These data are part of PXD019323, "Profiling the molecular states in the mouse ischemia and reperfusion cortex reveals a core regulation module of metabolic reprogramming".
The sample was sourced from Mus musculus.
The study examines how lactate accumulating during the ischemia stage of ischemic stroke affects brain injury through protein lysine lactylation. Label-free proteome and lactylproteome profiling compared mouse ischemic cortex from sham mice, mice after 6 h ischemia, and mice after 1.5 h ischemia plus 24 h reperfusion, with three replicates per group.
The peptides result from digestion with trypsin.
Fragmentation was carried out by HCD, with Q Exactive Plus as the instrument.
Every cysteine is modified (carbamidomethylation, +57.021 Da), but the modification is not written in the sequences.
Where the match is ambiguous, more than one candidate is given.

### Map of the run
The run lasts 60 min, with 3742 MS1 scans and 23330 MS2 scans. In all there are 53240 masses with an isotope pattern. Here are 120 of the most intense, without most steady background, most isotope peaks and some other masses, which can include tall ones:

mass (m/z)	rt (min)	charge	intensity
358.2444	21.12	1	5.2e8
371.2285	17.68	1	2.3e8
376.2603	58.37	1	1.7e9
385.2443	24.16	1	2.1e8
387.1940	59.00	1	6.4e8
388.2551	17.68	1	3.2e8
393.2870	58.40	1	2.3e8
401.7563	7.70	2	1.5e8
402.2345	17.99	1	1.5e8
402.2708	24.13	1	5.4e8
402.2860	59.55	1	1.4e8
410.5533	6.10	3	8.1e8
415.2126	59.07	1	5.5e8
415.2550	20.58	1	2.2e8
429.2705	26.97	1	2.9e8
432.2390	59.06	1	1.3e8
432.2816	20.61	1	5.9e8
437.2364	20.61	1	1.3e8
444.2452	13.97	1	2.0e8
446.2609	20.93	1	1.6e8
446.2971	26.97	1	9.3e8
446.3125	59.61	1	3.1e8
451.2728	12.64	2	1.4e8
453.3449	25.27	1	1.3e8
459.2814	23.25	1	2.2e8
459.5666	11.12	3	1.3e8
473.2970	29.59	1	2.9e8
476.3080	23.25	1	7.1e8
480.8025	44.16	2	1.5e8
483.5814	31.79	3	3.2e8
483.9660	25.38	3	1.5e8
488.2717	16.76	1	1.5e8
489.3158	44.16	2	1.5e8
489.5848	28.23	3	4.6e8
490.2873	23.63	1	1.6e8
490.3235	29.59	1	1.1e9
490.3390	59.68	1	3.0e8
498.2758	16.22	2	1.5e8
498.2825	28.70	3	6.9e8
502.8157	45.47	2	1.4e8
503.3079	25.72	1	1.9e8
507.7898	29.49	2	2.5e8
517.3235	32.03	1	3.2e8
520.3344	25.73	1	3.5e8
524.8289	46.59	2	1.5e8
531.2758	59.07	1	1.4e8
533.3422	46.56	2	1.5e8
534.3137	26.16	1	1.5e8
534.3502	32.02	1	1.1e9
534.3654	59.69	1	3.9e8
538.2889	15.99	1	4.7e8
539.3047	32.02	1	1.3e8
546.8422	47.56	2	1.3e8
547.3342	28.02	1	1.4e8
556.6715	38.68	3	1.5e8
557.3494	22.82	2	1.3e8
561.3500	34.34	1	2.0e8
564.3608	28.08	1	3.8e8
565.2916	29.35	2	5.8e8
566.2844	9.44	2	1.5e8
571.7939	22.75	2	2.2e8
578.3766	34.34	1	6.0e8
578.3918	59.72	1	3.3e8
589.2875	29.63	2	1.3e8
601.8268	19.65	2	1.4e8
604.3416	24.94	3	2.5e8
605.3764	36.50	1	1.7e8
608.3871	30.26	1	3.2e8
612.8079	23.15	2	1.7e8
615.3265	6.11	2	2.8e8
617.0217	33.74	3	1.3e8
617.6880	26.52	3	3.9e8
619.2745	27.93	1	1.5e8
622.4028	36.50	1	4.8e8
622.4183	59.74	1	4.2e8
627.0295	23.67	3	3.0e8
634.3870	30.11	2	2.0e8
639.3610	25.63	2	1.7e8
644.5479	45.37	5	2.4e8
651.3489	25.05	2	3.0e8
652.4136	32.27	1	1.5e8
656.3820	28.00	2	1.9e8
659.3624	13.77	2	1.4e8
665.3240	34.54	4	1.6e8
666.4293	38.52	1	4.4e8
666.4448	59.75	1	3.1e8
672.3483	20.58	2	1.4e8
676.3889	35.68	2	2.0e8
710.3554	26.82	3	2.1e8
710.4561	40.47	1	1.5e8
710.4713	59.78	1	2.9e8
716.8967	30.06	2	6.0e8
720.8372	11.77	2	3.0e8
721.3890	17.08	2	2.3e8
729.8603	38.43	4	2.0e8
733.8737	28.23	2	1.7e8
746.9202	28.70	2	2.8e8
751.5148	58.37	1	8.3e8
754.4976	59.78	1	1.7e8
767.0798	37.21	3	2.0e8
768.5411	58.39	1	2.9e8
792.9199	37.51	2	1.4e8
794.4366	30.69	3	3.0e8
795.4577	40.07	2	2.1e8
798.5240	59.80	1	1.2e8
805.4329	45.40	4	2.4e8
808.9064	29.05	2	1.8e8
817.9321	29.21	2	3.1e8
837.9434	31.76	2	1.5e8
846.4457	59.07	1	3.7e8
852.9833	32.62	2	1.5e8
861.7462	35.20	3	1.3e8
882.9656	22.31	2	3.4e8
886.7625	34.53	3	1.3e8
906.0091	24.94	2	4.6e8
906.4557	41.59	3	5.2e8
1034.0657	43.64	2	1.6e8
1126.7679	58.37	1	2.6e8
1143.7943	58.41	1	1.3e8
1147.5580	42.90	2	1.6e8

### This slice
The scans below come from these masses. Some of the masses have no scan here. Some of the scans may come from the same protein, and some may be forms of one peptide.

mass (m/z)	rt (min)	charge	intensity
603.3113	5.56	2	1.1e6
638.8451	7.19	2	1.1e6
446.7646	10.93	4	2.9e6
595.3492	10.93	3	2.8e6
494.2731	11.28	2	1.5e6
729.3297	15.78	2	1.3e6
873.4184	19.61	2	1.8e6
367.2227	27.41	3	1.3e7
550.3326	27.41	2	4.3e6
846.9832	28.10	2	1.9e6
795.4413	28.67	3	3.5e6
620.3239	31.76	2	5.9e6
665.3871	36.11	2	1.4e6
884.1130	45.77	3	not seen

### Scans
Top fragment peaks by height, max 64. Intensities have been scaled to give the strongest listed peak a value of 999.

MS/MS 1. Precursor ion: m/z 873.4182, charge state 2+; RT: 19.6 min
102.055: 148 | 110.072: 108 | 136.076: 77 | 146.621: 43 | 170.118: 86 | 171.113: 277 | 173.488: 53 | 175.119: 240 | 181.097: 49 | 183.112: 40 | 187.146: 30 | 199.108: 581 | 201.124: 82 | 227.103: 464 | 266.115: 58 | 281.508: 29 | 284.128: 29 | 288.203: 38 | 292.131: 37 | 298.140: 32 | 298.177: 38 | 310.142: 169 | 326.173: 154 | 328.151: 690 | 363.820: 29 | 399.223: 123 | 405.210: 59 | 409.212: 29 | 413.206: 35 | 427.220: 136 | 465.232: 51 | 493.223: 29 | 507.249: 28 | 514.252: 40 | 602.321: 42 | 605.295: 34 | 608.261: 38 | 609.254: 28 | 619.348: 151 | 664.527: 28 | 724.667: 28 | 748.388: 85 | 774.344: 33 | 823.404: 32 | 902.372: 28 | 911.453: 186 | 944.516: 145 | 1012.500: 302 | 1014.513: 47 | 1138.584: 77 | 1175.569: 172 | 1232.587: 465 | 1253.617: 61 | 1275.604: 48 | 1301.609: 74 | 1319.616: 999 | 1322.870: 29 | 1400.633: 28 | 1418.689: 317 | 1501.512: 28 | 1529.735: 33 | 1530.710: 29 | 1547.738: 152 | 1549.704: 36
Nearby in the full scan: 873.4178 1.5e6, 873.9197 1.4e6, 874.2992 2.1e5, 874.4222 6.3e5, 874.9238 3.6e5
Peptide: TPEVSGYTYEK[hydroxyisobutyryl]TER 90%
From: Microtubule-associated protein 1B (Map1b, P14873)
Fragment matches:
102.055: 148 immonium E | 110.072: 108 ? | 136.076: 77 immonium Y | 146.621: 43 ? | 170.118: 86 ? | 171.113: 277 a2 | 173.488: 53 ? | 175.119: 240 y1 | 181.097: 49 b2-H2O | 183.112: 40 ? | 187.146: 30 ? | 199.108: 581 b2 | 201.124: 82 ? | 227.103: 464 internal PE | 266.115: 58 ? | 281.508: 29 ? | 284.128: 29 ? | 288.203: 38 ? | 292.131: 37 ? | 298.140: 32 ? | 298.177: 38 ? | 310.142: 169 b3-H2O | 326.173: 154 internal PEV | 328.151: 690 b3 | 363.820: 29 ? | 399.223: 123 a4 | 405.210: 59 y3 | 409.212: 29 b4-H2O | 413.206: 35 internal PEVS | 427.220: 136 b4 | 465.232: 51 ? | 493.223: 29 ? | 507.249: 28 internal YEK[hydroxyisobutyryl] | 514.252: 40 b5 | 602.321: 42 y4-NH3 | 605.295: 34 ? | 608.261: 38 ? | 609.254: 28 ? | 619.348: 151 y4 | 664.527: 28 ? | 724.667: 28 ? | 748.388: 85 y5 | 774.344: 33 ? | 823.404: 32 ? | 902.372: 28 ? | 911.453: 186 y6 | 944.516: 145 ? | 1012.500: 302 y7 | 1014.513: 47 ? | 1138.584: 77 ? | 1175.569: 172 y8 | 1232.587: 465 y9 | 1253.617: 61 ? | 1275.604: 48 ? | 1301.609: 74 y10-H2O | 1319.616: 999 y10 | 1322.870: 29 ? | 1400.633: 28 ? | 1418.689: 317 y11 | 1501.512: 28 ? | 1529.735: 33 y12-H2O | 1530.710: 29 y12-NH3 | 1547.738: 152 y12 | 1549.704: 36 ?

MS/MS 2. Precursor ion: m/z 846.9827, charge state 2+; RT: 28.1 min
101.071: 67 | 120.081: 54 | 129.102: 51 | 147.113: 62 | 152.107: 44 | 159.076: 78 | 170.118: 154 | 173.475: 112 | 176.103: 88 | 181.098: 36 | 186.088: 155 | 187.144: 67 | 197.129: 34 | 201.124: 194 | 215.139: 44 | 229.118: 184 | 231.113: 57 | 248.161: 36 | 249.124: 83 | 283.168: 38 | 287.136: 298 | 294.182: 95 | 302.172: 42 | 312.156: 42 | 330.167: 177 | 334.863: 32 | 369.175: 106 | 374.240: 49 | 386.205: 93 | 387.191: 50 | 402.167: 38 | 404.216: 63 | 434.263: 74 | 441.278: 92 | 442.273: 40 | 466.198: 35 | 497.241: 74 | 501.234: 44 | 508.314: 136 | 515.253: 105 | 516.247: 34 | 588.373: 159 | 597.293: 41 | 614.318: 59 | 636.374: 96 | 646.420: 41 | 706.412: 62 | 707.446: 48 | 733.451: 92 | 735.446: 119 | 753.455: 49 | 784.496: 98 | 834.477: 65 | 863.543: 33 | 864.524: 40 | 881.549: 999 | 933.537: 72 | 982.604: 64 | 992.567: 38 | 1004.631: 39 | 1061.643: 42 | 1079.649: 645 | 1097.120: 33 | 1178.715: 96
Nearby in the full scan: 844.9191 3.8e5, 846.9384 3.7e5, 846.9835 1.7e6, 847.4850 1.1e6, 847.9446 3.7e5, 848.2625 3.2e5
Peptide: DLTGQVPTPPVK[hydroxyisobutyryl]QVK 90%
From: Microtubule-associated protein 1B (Map1b, P14873)
Fragment matches:
101.071: 67 immonium Q | 120.081: 54 ? | 129.102: 51 y1-H2O | 147.113: 62 y1 | 152.107: 44 ? | 159.076: 78 internal TG | 170.118: 154 ? | 173.475: 112 ? | 176.103: 88 ? | 181.098: 36 ? | 186.088: 155 internal GQ | 187.144: 67 internal LT-CO | 197.129: 34 internal VP | 201.124: 194 a2 | 215.139: 44 internal LT | 229.118: 184 b2 | 231.113: 57 ? | 248.161: 36 ? | 249.124: 83 ? | 283.168: 38 ? | 287.136: 298 internal TGQ | 294.182: 95 internal PPV | 302.172: 42 a3 | 312.156: 42 b3-H2O | 330.167: 177 b3 | 334.863: 32 ? | 369.175: 106 b4-H2O | 374.240: 49 y3 | 386.205: 93 internal TGQV | 387.191: 50 b4 | 402.167: 38 ? | 404.216: 63 ? | 434.263: 74 ? | 441.278: 92 y7^2+ | 442.273: 40 ? | 466.198: 35 ? | 497.241: 74 b5-H2O | 501.234: 44 ? | 508.314: 136 internal PPVK[hydroxyisobutyryl] | 515.253: 105 b5 | 516.247: 34 ? | 588.373: 159 y4 | 597.293: 41 b6-NH3 | 614.318: 59 b6 | 636.374: 96 internal PPVK[hydroxyisobutyryl]Q | 646.420: 41 ? | 706.412: 62 internal PTPPVK[hydroxyisobutyryl] | 707.446: 48 ? | 733.451: 92 ? | 735.446: 119 internal PPVK[hydroxyisobutyryl]QV | 753.455: 49 ? | 784.496: 98 y6 | 834.477: 65 ? | 863.543: 33 ? | 864.524: 40 y7-NH3 | 881.549: 999 y7 | 933.537: 72 ? | 982.604: 64 y8 | 992.567: 38 ? | 1004.631: 39 ? | 1061.643: 42 y9-H2O | 1079.649: 645 y9 | 1097.120: 33 ? | 1178.715: 96 y10

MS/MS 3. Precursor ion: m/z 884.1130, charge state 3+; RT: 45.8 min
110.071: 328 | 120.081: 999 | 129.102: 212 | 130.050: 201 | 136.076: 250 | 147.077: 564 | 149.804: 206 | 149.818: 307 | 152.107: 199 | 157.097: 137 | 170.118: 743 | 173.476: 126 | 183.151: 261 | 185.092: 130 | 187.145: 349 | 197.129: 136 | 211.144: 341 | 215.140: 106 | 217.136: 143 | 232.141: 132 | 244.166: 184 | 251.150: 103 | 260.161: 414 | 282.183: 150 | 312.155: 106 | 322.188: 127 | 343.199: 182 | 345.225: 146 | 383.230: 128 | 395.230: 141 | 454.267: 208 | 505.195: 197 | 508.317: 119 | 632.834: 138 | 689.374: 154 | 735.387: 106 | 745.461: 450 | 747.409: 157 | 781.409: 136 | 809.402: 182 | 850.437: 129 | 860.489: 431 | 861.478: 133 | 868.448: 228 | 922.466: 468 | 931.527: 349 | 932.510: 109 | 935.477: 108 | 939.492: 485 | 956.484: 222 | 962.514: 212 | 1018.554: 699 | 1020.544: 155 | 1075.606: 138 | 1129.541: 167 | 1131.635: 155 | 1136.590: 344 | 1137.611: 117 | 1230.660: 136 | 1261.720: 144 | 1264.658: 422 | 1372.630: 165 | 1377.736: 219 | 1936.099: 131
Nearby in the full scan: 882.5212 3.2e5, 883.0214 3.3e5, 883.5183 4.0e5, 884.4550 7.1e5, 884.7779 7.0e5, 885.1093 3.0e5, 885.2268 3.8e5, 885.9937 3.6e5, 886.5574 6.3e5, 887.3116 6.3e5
Peptide: SPPLLGSESPYEDFLSADSK[hydroxyisobutyryl]VLGR 90%
From: Microtubule-associated protein 1B (Map1b, P14873)
Fragment matches:
110.071: 328 ? | 120.081: 999 immonium F | 129.102: 212 ? | 130.050: 201 ? | 136.076: 250 immonium Y | 147.077: 564 ? | 149.804: 206 ? | 149.818: 307 ? | 152.107: 199 ? | 157.097: 137 a2 | 170.118: 743 ? | 173.476: 126 ? | 183.151: 261 ? | 185.092: 130 b2 | 187.145: 349 ? | 197.129: 136 ? | 211.144: 341 ? | 215.140: 106 ? | 217.136: 143 ? | 232.141: 132 y2 | 244.166: 184 ? | 251.150: 103 ? | 260.161: 414 ? | 282.183: 150 ? | 312.155: 106 ? | 322.188: 127 ? | 343.199: 182 ? | 345.225: 146 y3 | 383.230: 128 ? | 395.230: 141 b4 | 454.267: 208 ? | 505.195: 197 internal PYED | 508.317: 119 b5 | 632.834: 138 ? | 689.374: 154 ? | 735.387: 106 ? | 745.461: 450 y6 | 747.409: 157 ? | 781.409: 136 b8 | 809.402: 182 ? | 850.437: 129 b9-H2O | 860.489: 431 y7 | 861.478: 133 ? | 868.448: 228 b9 | 922.466: 468 ? | 931.527: 349 y8 | 932.510: 109 ? | 935.477: 108 y16^2+ | 939.492: 485 ? | 956.484: 222 ? | 962.514: 212 ? | 1018.554: 699 y9 | 1020.544: 155 ? | 1075.606: 138 ? | 1129.541: 167 ? | 1131.635: 155 y10 | 1136.590: 344 ? | 1137.611: 117 ? | 1230.660: 136 ? | 1261.720: 144 ? | 1264.658: 422 ? | 1372.630: 165 b13 | 1377.736: 219 ? | 1936.099: 131 ?

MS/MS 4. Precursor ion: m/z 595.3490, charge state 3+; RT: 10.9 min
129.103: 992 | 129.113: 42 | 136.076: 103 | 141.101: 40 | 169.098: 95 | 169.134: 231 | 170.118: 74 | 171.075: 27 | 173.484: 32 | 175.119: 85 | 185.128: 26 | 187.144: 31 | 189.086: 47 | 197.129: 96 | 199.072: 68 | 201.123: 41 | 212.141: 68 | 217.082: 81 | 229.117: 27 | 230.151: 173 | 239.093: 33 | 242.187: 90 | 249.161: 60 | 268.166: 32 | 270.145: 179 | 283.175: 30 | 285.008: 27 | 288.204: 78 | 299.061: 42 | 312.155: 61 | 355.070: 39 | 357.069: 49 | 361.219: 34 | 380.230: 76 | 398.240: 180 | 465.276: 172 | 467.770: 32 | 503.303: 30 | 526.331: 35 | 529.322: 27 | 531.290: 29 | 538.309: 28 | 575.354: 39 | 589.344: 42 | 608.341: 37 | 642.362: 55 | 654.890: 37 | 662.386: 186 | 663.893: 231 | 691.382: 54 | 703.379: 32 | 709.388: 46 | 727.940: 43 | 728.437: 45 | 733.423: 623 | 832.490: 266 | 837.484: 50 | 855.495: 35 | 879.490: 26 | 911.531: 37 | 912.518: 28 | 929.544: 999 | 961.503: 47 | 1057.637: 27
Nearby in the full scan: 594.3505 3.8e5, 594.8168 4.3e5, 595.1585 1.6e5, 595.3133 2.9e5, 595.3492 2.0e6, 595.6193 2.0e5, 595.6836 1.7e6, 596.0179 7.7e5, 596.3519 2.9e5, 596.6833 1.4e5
Peptide: ESLKPATKPVASK[hydroxyisobutyryl]SVR 90%
From: Microtubule-associated protein 1B (Map1b, P14873)
Fragment matches:
129.103: 992 ? | 129.113: 42 immonium R | 136.076: 103 ? | 141.101: 40 internal PA-CO | 169.098: 95 internal PA | 169.134: 231 internal PV-CO | 170.118: 74 ? | 171.075: 27 ? | 173.484: 32 ? | 175.119: 85 y1 | 185.128: 26 ? | 187.144: 31 ? | 189.086: 47 a2 | 197.129: 96 internal PV | 199.072: 68 b2-H2O | 201.123: 41 internal SL | 212.141: 68 internal TK-H2O | 217.082: 81 b2 | 229.117: 27 ? | 230.151: 173 internal TK | 239.093: 33 ? | 242.187: 90 internal LK | 249.161: 60 ? | 268.166: 32 internal PVA | 270.145: 179 internal PAT | 283.175: 30 ? | 285.008: 27 ? | 288.204: 78 ? | 299.061: 42 ? | 312.155: 61 b3-H2O | 355.070: 39 ? | 357.069: 49 ? | 361.219: 34 y3 | 380.230: 76 ? | 398.240: 180 internal KPAT | 465.276: 172 y8^2+ | 467.770: 32 b9-H2O^2+ | 503.303: 30 ? | 526.331: 35 ? | 529.322: 27 y9^2+ | 531.290: 29 ? | 538.309: 28 ? | 575.354: 39 y4 | 589.344: 42 precursor-H2O^3+ | 608.341: 37 b6-H2O | 642.362: 55 ? | 654.890: 37 y12-H2O^2+ | 662.386: 186 y5 | 663.893: 231 y12^2+ | 691.382: 54 ? | 703.379: 32 ? | 709.388: 46 b7-H2O | 727.940: 43 y13^2+ | 728.437: 45 y13^2+ isotope | 733.423: 623 y6 | 832.490: 266 y7 | 837.484: 50 b8-H2O | 855.495: 35 b8 | 879.490: 26 ? | 911.531: 37 y8-H2O | 912.518: 28 y8-NH3 | 929.544: 999 y8 | 961.503: 47 ? | 1057.637: 27 y9

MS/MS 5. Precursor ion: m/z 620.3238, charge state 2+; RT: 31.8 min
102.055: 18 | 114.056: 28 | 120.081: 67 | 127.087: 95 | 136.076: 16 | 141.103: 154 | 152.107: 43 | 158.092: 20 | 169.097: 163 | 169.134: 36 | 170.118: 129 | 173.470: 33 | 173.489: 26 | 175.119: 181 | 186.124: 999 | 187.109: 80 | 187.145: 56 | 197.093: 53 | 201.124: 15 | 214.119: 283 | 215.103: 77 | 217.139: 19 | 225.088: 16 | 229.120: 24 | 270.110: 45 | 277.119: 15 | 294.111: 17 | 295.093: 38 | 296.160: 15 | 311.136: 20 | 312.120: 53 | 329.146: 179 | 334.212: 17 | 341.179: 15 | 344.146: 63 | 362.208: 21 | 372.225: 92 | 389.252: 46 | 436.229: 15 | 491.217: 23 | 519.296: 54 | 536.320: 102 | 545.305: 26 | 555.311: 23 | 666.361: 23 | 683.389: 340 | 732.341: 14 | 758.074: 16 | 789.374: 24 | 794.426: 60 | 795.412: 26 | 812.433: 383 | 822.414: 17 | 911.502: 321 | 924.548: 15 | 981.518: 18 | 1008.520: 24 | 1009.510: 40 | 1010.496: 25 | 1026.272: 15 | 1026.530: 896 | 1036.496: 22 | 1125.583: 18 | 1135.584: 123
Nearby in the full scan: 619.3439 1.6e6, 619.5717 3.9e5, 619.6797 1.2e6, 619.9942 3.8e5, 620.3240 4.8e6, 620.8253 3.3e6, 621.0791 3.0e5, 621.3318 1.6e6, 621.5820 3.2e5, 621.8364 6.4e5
Peptide: NVDVEFFK[hydroxyisobutyryl]R 90%
From: Microtubule-associated protein 1B (Map1b, P14873)
Fragment matches:
102.055: 18 immonium E | 114.056: 28 ? | 120.081: 67 immonium F | 127.087: 95 ? | 136.076: 16 ? | 141.103: 154 ? | 152.107: 43 ? | 158.092: 20 y1-NH3 | 169.097: 163 ? | 169.134: 36 ? | 170.118: 129 ? | 173.470: 33 ? | 173.489: 26 ? | 175.119: 181 y1 | 186.124: 999 a2 | 187.109: 80 internal VD-CO | 187.145: 56 ? | 197.093: 53 b2-NH3 | 201.124: 15 internal VE-CO | 214.119: 283 b2 | 215.103: 77 internal VD | 217.139: 19 ? | 225.088: 16 ? | 229.120: 24 internal VE | 270.110: 45 ? | 277.119: 15 internal EF | 294.111: 17 ? | 295.093: 38 ? | 296.160: 15 ? | 311.136: 20 b3-H2O | 312.120: 53 b3-NH3 | 329.146: 179 b3 | 334.212: 17 internal FK[hydroxyisobutyryl]-CO | 341.179: 15 ? | 344.146: 63 internal DVE | 362.208: 21 internal FK[hydroxyisobutyryl] | 372.225: 92 y2-NH3 | 389.252: 46 y2 | 436.229: 15 ? | 491.217: 23 internal DVEF | 519.296: 54 y3-NH3 | 536.320: 102 y3 | 545.305: 26 ? | 555.311: 23 ? | 666.361: 23 y4-NH3 | 683.389: 340 y4 | 732.341: 14 ? | 758.074: 16 ? | 789.374: 24 ? | 794.426: 60 y5-H2O | 795.412: 26 y5-NH3 | 812.433: 383 y5 | 822.414: 17 ? | 911.502: 321 y6 | 924.548: 15 ? | 981.518: 18 ? | 1008.520: 24 y7-H2O | 1009.510: 40 y7-NH3 | 1010.496: 25 ? | 1026.272: 15 ? | 1026.530: 896 y7 | 1036.496: 22 ? | 1125.583: 18 ? | 1135.584: 123 ?

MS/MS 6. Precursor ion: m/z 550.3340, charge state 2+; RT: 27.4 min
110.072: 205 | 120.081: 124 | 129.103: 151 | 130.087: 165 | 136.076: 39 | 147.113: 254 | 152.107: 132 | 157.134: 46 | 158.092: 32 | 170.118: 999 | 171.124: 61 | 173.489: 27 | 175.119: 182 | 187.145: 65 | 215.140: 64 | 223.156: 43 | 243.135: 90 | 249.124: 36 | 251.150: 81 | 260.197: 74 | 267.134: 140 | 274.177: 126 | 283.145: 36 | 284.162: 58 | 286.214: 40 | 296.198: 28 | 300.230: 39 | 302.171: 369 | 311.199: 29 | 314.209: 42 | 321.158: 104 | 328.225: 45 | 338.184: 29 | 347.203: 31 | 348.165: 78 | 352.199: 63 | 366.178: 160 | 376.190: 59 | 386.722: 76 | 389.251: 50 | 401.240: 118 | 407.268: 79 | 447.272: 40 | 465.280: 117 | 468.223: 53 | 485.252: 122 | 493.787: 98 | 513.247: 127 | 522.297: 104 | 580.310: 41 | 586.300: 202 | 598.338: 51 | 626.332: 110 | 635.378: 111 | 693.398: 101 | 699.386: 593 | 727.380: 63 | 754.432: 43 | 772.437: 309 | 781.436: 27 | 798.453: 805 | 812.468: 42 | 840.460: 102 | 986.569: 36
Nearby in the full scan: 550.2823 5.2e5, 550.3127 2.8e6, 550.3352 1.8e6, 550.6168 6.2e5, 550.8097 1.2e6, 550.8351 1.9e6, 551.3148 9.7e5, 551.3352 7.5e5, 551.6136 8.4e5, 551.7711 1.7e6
Peptide: LK[hydroxyisobutyryl]HLDFLK 90%
From: Microtubule-associated protein 1B (Map1b, P14873)
Fragment matches:
110.072: 205 immonium H | 120.081: 124 immonium F | 129.103: 151 y1-H2O | 130.087: 165 y1-NH3 | 136.076: 39 ? | 147.113: 254 y1 | 152.107: 132 ? | 157.134: 46 ? | 158.092: 32 ? | 170.118: 999 ? | 171.124: 61 ? | 173.489: 27 ? | 175.119: 182 ? | 187.145: 65 ? | 215.140: 64 ? | 223.156: 43 ? | 243.135: 90 ? | 249.124: 36 ? | 251.150: 81 ? | 260.197: 74 y2 | 267.134: 140 ? | 274.177: 126 ? | 283.145: 36 ? | 284.162: 58 ? | 286.214: 40 ? | 296.198: 28 ? | 300.230: 39 a2 | 302.171: 369 ? | 311.199: 29 b2-NH3 | 314.209: 42 ? | 321.158: 104 ? | 328.225: 45 b2 | 338.184: 29 ? | 347.203: 31 b5^2+ | 348.165: 78 ? | 352.199: 63 ? | 366.178: 160 internal HLD | 376.190: 59 internal LDF | 386.722: 76 y6^2+ | 389.251: 50 ? | 401.240: 118 ? | 407.268: 79 y3 | 447.272: 40 b3-H2O | 465.280: 117 b3 | 468.223: 53 ? | 485.252: 122 ? | 493.787: 98 y7^2+ | 513.247: 127 internal HLDF | 522.297: 104 y4 | 580.310: 41 internal K[hydroxyisobutyryl]HLD | 586.300: 202 ? | 598.338: 51 ? | 626.332: 110 ? | 635.378: 111 y5 | 693.398: 101 b5 | 699.386: 593 ? | 727.380: 63 ? | 754.432: 43 y6-H2O | 772.437: 309 y6 | 781.436: 27 ? | 798.453: 805 ? | 812.468: 42 a6 | 840.460: 102 b6 | 986.569: 36 y7

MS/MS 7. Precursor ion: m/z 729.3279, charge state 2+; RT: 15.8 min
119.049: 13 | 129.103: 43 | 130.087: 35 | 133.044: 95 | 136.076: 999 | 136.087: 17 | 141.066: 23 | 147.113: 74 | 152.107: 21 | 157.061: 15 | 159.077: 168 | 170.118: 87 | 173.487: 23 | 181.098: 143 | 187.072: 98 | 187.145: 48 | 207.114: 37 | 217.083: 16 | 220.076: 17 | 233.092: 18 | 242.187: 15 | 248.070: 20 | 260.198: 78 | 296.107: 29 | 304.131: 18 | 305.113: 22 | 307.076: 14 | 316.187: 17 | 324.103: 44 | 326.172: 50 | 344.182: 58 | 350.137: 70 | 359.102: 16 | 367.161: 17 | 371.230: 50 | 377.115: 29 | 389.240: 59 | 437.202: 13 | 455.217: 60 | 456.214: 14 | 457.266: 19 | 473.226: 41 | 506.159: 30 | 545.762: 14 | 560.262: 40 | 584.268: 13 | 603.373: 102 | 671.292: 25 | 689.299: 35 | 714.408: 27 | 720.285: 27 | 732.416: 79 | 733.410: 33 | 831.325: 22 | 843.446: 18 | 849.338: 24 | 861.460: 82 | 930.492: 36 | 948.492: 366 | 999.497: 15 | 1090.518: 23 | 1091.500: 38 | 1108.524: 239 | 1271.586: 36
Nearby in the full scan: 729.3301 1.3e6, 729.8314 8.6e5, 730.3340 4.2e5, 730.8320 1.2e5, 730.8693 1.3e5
Peptide: DAYCSEEK[hydroxyisobutyryl]ELK 90%
From: Microtubule-associated protein 1B (Map1b, P14873)
Fragment matches:
119.049: 13 ? | 129.103: 43 y1-H2O | 130.087: 35 y1-NH3 | 133.044: 95 immonium C(cam) | 136.076: 999 immonium Y | 136.087: 17 ? | 141.066: 23 ? | 147.113: 74 y1 | 152.107: 21 ? | 157.061: 15 ? | 159.077: 168 a2 | 170.118: 87 ? | 173.487: 23 ? | 181.098: 143 ? | 187.072: 98 b2 | 187.145: 48 ? | 207.114: 37 ? | 217.083: 16 internal SE | 220.076: 17 internal CS-CO | 233.092: 18 ? | 242.187: 15 y2-H2O | 248.070: 20 internal CS | 260.198: 78 y2 | 296.107: 29 internal YC-CO | 304.131: 18 ? | 305.113: 22 ? | 307.076: 14 ? | 316.187: 17 internal EK[hydroxyisobutyryl]-CO | 324.103: 44 internal YC | 326.172: 50 internal EK[hydroxyisobutyryl]-H2O | 344.182: 58 internal EK[hydroxyisobutyryl] | 350.137: 70 b3 | 359.102: 16 internal CSE-H2O | 367.161: 17 ? | 371.230: 50 y3-H2O | 377.115: 29 internal CSE | 389.240: 59 y3 | 437.202: 13 ? | 455.217: 60 internal EEK[hydroxyisobutyryl]-H2O | 456.214: 14 ? | 457.266: 19 internal K[hydroxyisobutyryl]EL | 473.226: 41 internal EEK[hydroxyisobutyryl] | 506.159: 30 internal CSEE | 545.762: 14 y8-H2O^2+ | 560.262: 40 internal SEEK[hydroxyisobutyryl] | 584.268: 13 ? | 603.373: 102 y4 | 671.292: 25 ? | 689.299: 35 ? | 714.408: 27 y5-H2O | 720.285: 27 ? | 732.416: 79 y5 | 733.410: 33 ? | 831.325: 22 ? | 843.446: 18 y6-H2O | 849.338: 24 ? | 861.460: 82 y6 | 930.492: 36 ? | 948.492: 366 y7 | 999.497: 15 ? | 1090.518: 23 y8-H2O | 1091.500: 38 y8-NH3 | 1108.524: 239 y8 | 1271.586: 36 y9

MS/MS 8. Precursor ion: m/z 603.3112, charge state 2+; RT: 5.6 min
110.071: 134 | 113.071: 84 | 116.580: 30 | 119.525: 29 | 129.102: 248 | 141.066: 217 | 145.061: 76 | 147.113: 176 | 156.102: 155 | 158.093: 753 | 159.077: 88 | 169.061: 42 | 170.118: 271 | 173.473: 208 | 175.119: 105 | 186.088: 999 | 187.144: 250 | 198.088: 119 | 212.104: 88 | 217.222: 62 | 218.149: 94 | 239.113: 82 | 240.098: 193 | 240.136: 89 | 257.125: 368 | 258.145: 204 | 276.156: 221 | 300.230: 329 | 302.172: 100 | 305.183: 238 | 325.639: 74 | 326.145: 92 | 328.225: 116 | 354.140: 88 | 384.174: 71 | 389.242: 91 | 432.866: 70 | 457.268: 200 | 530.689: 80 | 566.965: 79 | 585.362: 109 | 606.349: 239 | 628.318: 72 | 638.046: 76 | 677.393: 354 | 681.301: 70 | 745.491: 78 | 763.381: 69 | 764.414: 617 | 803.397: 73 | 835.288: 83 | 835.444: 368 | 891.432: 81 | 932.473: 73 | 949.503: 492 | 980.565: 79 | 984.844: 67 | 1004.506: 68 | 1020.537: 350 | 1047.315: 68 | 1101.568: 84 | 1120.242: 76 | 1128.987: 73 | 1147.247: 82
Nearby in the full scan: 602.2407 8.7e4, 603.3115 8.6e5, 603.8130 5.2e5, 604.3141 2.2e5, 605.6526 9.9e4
Peptide: NAANASASK[hydroxyisobutyryl]SAK 90%
From: Microtubule-associated protein 1B (Map1b, P14873)
Fragment matches:
110.071: 134 ? | 113.071: 84 ? | 116.580: 30 ? | 119.525: 29 ? | 129.102: 248 y1-H2O | 141.066: 217 internal AS-H2O | 145.061: 76 ? | 147.113: 176 y1 | 156.102: 155 ? | 158.093: 753 a2 | 159.077: 88 internal AS | 169.061: 42 b2-NH3 | 170.118: 271 ? | 173.473: 208 ? | 175.119: 105 ? | 186.088: 999 b2 | 187.144: 250 ? | 198.088: 119 ? | 212.104: 88 ? | 217.222: 62 ? | 218.149: 94 y2 | 239.113: 82 b3-H2O | 240.098: 193 b3-NH3 | 240.136: 89 ? | 257.125: 368 b3 | 258.145: 204 ? | 276.156: 221 ? | 300.230: 329 ? | 302.172: 100 internal SK[hydroxyisobutyryl] | 305.183: 238 y3 | 325.639: 74 ? | 326.145: 92 ? | 328.225: 116 ? | 354.140: 88 b4-NH3 | 384.174: 71 ? | 389.242: 91 ? | 432.866: 70 ? | 457.268: 200 ? | 530.689: 80 ? | 566.965: 79 ? | 585.362: 109 ? | 606.349: 239 y5 | 628.318: 72 ? | 638.046: 76 ? | 677.393: 354 y6 | 681.301: 70 ? | 745.491: 78 ? | 763.381: 69 ? | 764.414: 617 y7 | 803.397: 73 ? | 835.288: 83 ? | 835.444: 368 y8 | 891.432: 81 ? | 932.473: 73 y9-NH3 | 949.503: 492 y9 | 980.565: 79 ? | 984.844: 67 ? | 1004.506: 68 ? | 1020.537: 350 y10 | 1047.315: 68 ? | 1101.568: 84 ? | 1120.242: 76 ? | 1128.987: 73 ? | 1147.247: 82 ?

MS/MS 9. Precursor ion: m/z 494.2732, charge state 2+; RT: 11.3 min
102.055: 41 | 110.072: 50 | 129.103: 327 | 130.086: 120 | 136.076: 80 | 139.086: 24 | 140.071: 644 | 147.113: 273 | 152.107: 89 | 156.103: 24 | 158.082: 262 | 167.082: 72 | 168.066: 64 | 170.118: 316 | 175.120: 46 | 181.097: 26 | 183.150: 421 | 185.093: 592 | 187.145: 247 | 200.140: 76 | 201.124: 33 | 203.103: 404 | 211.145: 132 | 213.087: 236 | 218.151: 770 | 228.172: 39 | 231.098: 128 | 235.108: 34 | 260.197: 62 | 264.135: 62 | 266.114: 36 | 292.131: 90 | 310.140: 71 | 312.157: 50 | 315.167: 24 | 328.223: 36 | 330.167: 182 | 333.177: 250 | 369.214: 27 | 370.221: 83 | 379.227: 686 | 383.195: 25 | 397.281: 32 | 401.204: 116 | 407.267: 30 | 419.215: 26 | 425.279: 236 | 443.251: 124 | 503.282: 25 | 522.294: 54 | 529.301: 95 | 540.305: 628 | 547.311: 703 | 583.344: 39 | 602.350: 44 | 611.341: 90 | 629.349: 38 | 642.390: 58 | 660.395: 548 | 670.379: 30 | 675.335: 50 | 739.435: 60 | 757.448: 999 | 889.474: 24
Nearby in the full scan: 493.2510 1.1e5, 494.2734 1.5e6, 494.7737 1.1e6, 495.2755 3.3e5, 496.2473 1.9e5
Peptide: ETPLK[hydroxyisobutyryl]DAK 90%
From: Microtubule-associated protein 1B (Map1b, P14873)
Fragment matches:
102.055: 41 a1 | 110.072: 50 ? | 129.103: 327 y1-H2O | 130.086: 120 y1-NH3 | 136.076: 80 ? | 139.086: 24 ? | 140.071: 644 ? | 147.113: 273 y1 | 152.107: 89 ? | 156.103: 24 ? | 158.082: 262 ? | 167.082: 72 ? | 168.066: 64 ? | 170.118: 316 ? | 175.120: 46 ? | 181.097: 26 ? | 183.150: 421 internal PL-CO | 185.093: 592 ? | 187.145: 247 ? | 200.140: 76 y2-H2O | 201.124: 33 y2-NH3 | 203.103: 404 a2 | 211.145: 132 internal PL | 213.087: 236 b2-H2O | 218.151: 770 y2 | 228.172: 39 ? | 231.098: 128 b2 | 235.108: 34 ? | 260.197: 62 ? | 264.135: 62 ? | 266.114: 36 ? | 292.131: 90 ? | 310.140: 71 b3-H2O | 312.157: 50 ? | 315.167: 24 y3-H2O | 328.223: 36 internal LK[hydroxyisobutyryl] | 330.167: 182 internal K[hydroxyisobutyryl]D | 333.177: 250 y3 | 369.214: 27 ? | 370.221: 83 y6-H2O^2+ | 379.227: 686 y6^2+ | 383.195: 25 ? | 397.281: 32 ? | 401.204: 116 internal K[hydroxyisobutyryl]DA | 407.267: 30 ? | 419.215: 26 ? | 425.279: 236 internal PLK[hydroxyisobutyryl] | 443.251: 124 internal LK[hydroxyisobutyryl]D | 503.282: 25 ? | 522.294: 54 ? | 529.301: 95 y4-H2O | 540.305: 628 internal PLK[hydroxyisobutyryl]D | 547.311: 703 y4 | 583.344: 39 ? | 602.350: 44 ? | 611.341: 90 internal PLK[hydroxyisobutyryl]DA | 629.349: 38 ? | 642.390: 58 y5-H2O | 660.395: 548 y5 | 670.379: 30 ? | 675.335: 50 ? | 739.435: 60 y6-H2O | 757.448: 999 y6 | 889.474: 24 ?

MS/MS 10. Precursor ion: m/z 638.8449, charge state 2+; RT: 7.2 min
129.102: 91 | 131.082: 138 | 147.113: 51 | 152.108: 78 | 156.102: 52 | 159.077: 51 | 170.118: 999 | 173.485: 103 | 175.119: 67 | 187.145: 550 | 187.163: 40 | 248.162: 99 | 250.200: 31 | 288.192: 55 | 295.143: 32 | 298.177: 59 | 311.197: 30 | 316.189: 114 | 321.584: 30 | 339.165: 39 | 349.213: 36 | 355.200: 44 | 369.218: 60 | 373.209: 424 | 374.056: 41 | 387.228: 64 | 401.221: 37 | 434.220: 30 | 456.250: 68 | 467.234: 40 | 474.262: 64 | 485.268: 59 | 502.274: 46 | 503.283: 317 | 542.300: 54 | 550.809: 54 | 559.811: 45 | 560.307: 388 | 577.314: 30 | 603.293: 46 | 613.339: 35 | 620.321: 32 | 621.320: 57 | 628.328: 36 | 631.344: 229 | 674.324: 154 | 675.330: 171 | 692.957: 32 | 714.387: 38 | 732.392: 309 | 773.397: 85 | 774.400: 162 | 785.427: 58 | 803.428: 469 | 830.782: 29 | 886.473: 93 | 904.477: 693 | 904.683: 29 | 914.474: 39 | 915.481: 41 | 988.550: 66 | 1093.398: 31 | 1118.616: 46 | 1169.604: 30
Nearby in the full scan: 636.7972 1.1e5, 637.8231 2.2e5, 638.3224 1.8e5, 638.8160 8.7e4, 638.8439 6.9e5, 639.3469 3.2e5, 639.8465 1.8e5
Peptide: SAK[hydroxyisobutyryl]TATAGPGTTK 90%
From: Microtubule-associated protein 1B (Map1b, P14873)
Fragment matches:
129.102: 91 y1-H2O | 131.082: 138 a2 | 147.113: 51 y1 | 152.108: 78 ? | 156.102: 52 ? | 159.077: 51 b2 | 170.118: 999 ? | 173.485: 103 ? | 175.119: 67 ? | 187.145: 550 ? | 187.163: 40 ? | 248.162: 99 y2 | 250.200: 31 ? | 288.192: 55 internal K[hydroxyisobutyryl]T-CO | 295.143: 32 ? | 298.177: 59 internal K[hydroxyisobutyryl]T-H2O | 311.197: 30 ? | 316.189: 114 internal K[hydroxyisobutyryl]T | 321.584: 30 ? | 339.165: 39 ? | 349.213: 36 y3 | 355.200: 44 b3-H2O | 369.218: 60 internal AK[hydroxyisobutyryl]T-H2O | 373.209: 424 b3 | 374.056: 41 ? | 387.228: 64 internal AK[hydroxyisobutyryl]T | 401.221: 37 ? | 434.220: 30 ? | 456.250: 68 b4-H2O | 467.234: 40 ? | 474.262: 64 b4 | 485.268: 59 y5-H2O | 502.274: 46 ? | 503.283: 317 y5 | 542.300: 54 y6-H2O | 550.809: 54 y11-H2O^2+ | 559.811: 45 y11^2+ | 560.307: 388 y6 | 577.314: 30 ? | 603.293: 46 ? | 613.339: 35 y7-H2O | 620.321: 32 ? | 621.320: 57 ? | 628.328: 36 b6-H2O | 631.344: 229 y7 | 674.324: 154 ? | 675.330: 171 ? | 692.957: 32 ? | 714.387: 38 y8-H2O | 732.392: 309 y8 | 773.397: 85 ? | 774.400: 162 b8 | 785.427: 58 y9-H2O | 803.428: 469 y9 | 830.782: 29 ? | 886.473: 93 y10-H2O | 904.477: 693 y10 | 904.683: 29 ? | 914.474: 39 ? | 915.481: 41 ? | 988.550: 66 ? | 1093.398: 31 ? | 1118.616: 46 y11 | 1169.604: 30 ?

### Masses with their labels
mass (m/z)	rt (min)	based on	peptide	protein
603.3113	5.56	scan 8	NAANASASK[hydroxyisobutyryl]SAK	Map1b
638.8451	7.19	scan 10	SAK[hydroxyisobutyryl]TATAGPGTTK	Map1b
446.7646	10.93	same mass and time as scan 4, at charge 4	ESLKPATKPVASK[hydroxyisobutyryl]SVR	Map1b
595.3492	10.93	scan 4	ESLKPATKPVASK[hydroxyisobutyryl]SVR	Map1b
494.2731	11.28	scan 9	ETPLK[hydroxyisobutyryl]DAK	Map1b
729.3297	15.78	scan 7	DAYCSEEK[hydroxyisobutyryl]ELK	Map1b
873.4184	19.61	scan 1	TPEVSGYTYEK[hydroxyisobutyryl]TER	Map1b
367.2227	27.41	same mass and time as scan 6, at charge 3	LK[hydroxyisobutyryl]HLDFLK	Map1b
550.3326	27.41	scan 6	LK[hydroxyisobutyryl]HLDFLK	Map1b
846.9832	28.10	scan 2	DLTGQVPTPPVK[hydroxyisobutyryl]QVK	Map1b
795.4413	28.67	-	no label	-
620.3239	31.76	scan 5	NVDVEFFK[hydroxyisobutyryl]R	Map1b
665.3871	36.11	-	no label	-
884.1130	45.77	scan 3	SPPLLGSESPYEDFLSADSK[hydroxyisobutyryl]VLGR	Map1b

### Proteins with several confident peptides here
- Scans 1, 2, 3, 4, 5, 6, 7, 8, 9 and 10: 10 peptides of Microtubule-associated protein 1B (Map1b, P14873). These scans cover residues 505-512, 520-534, 543-558, 701-708, 1221-1231, 1395-1418, 1962-1975, 2318-2339 and 2367-2375 of its 2464 residues.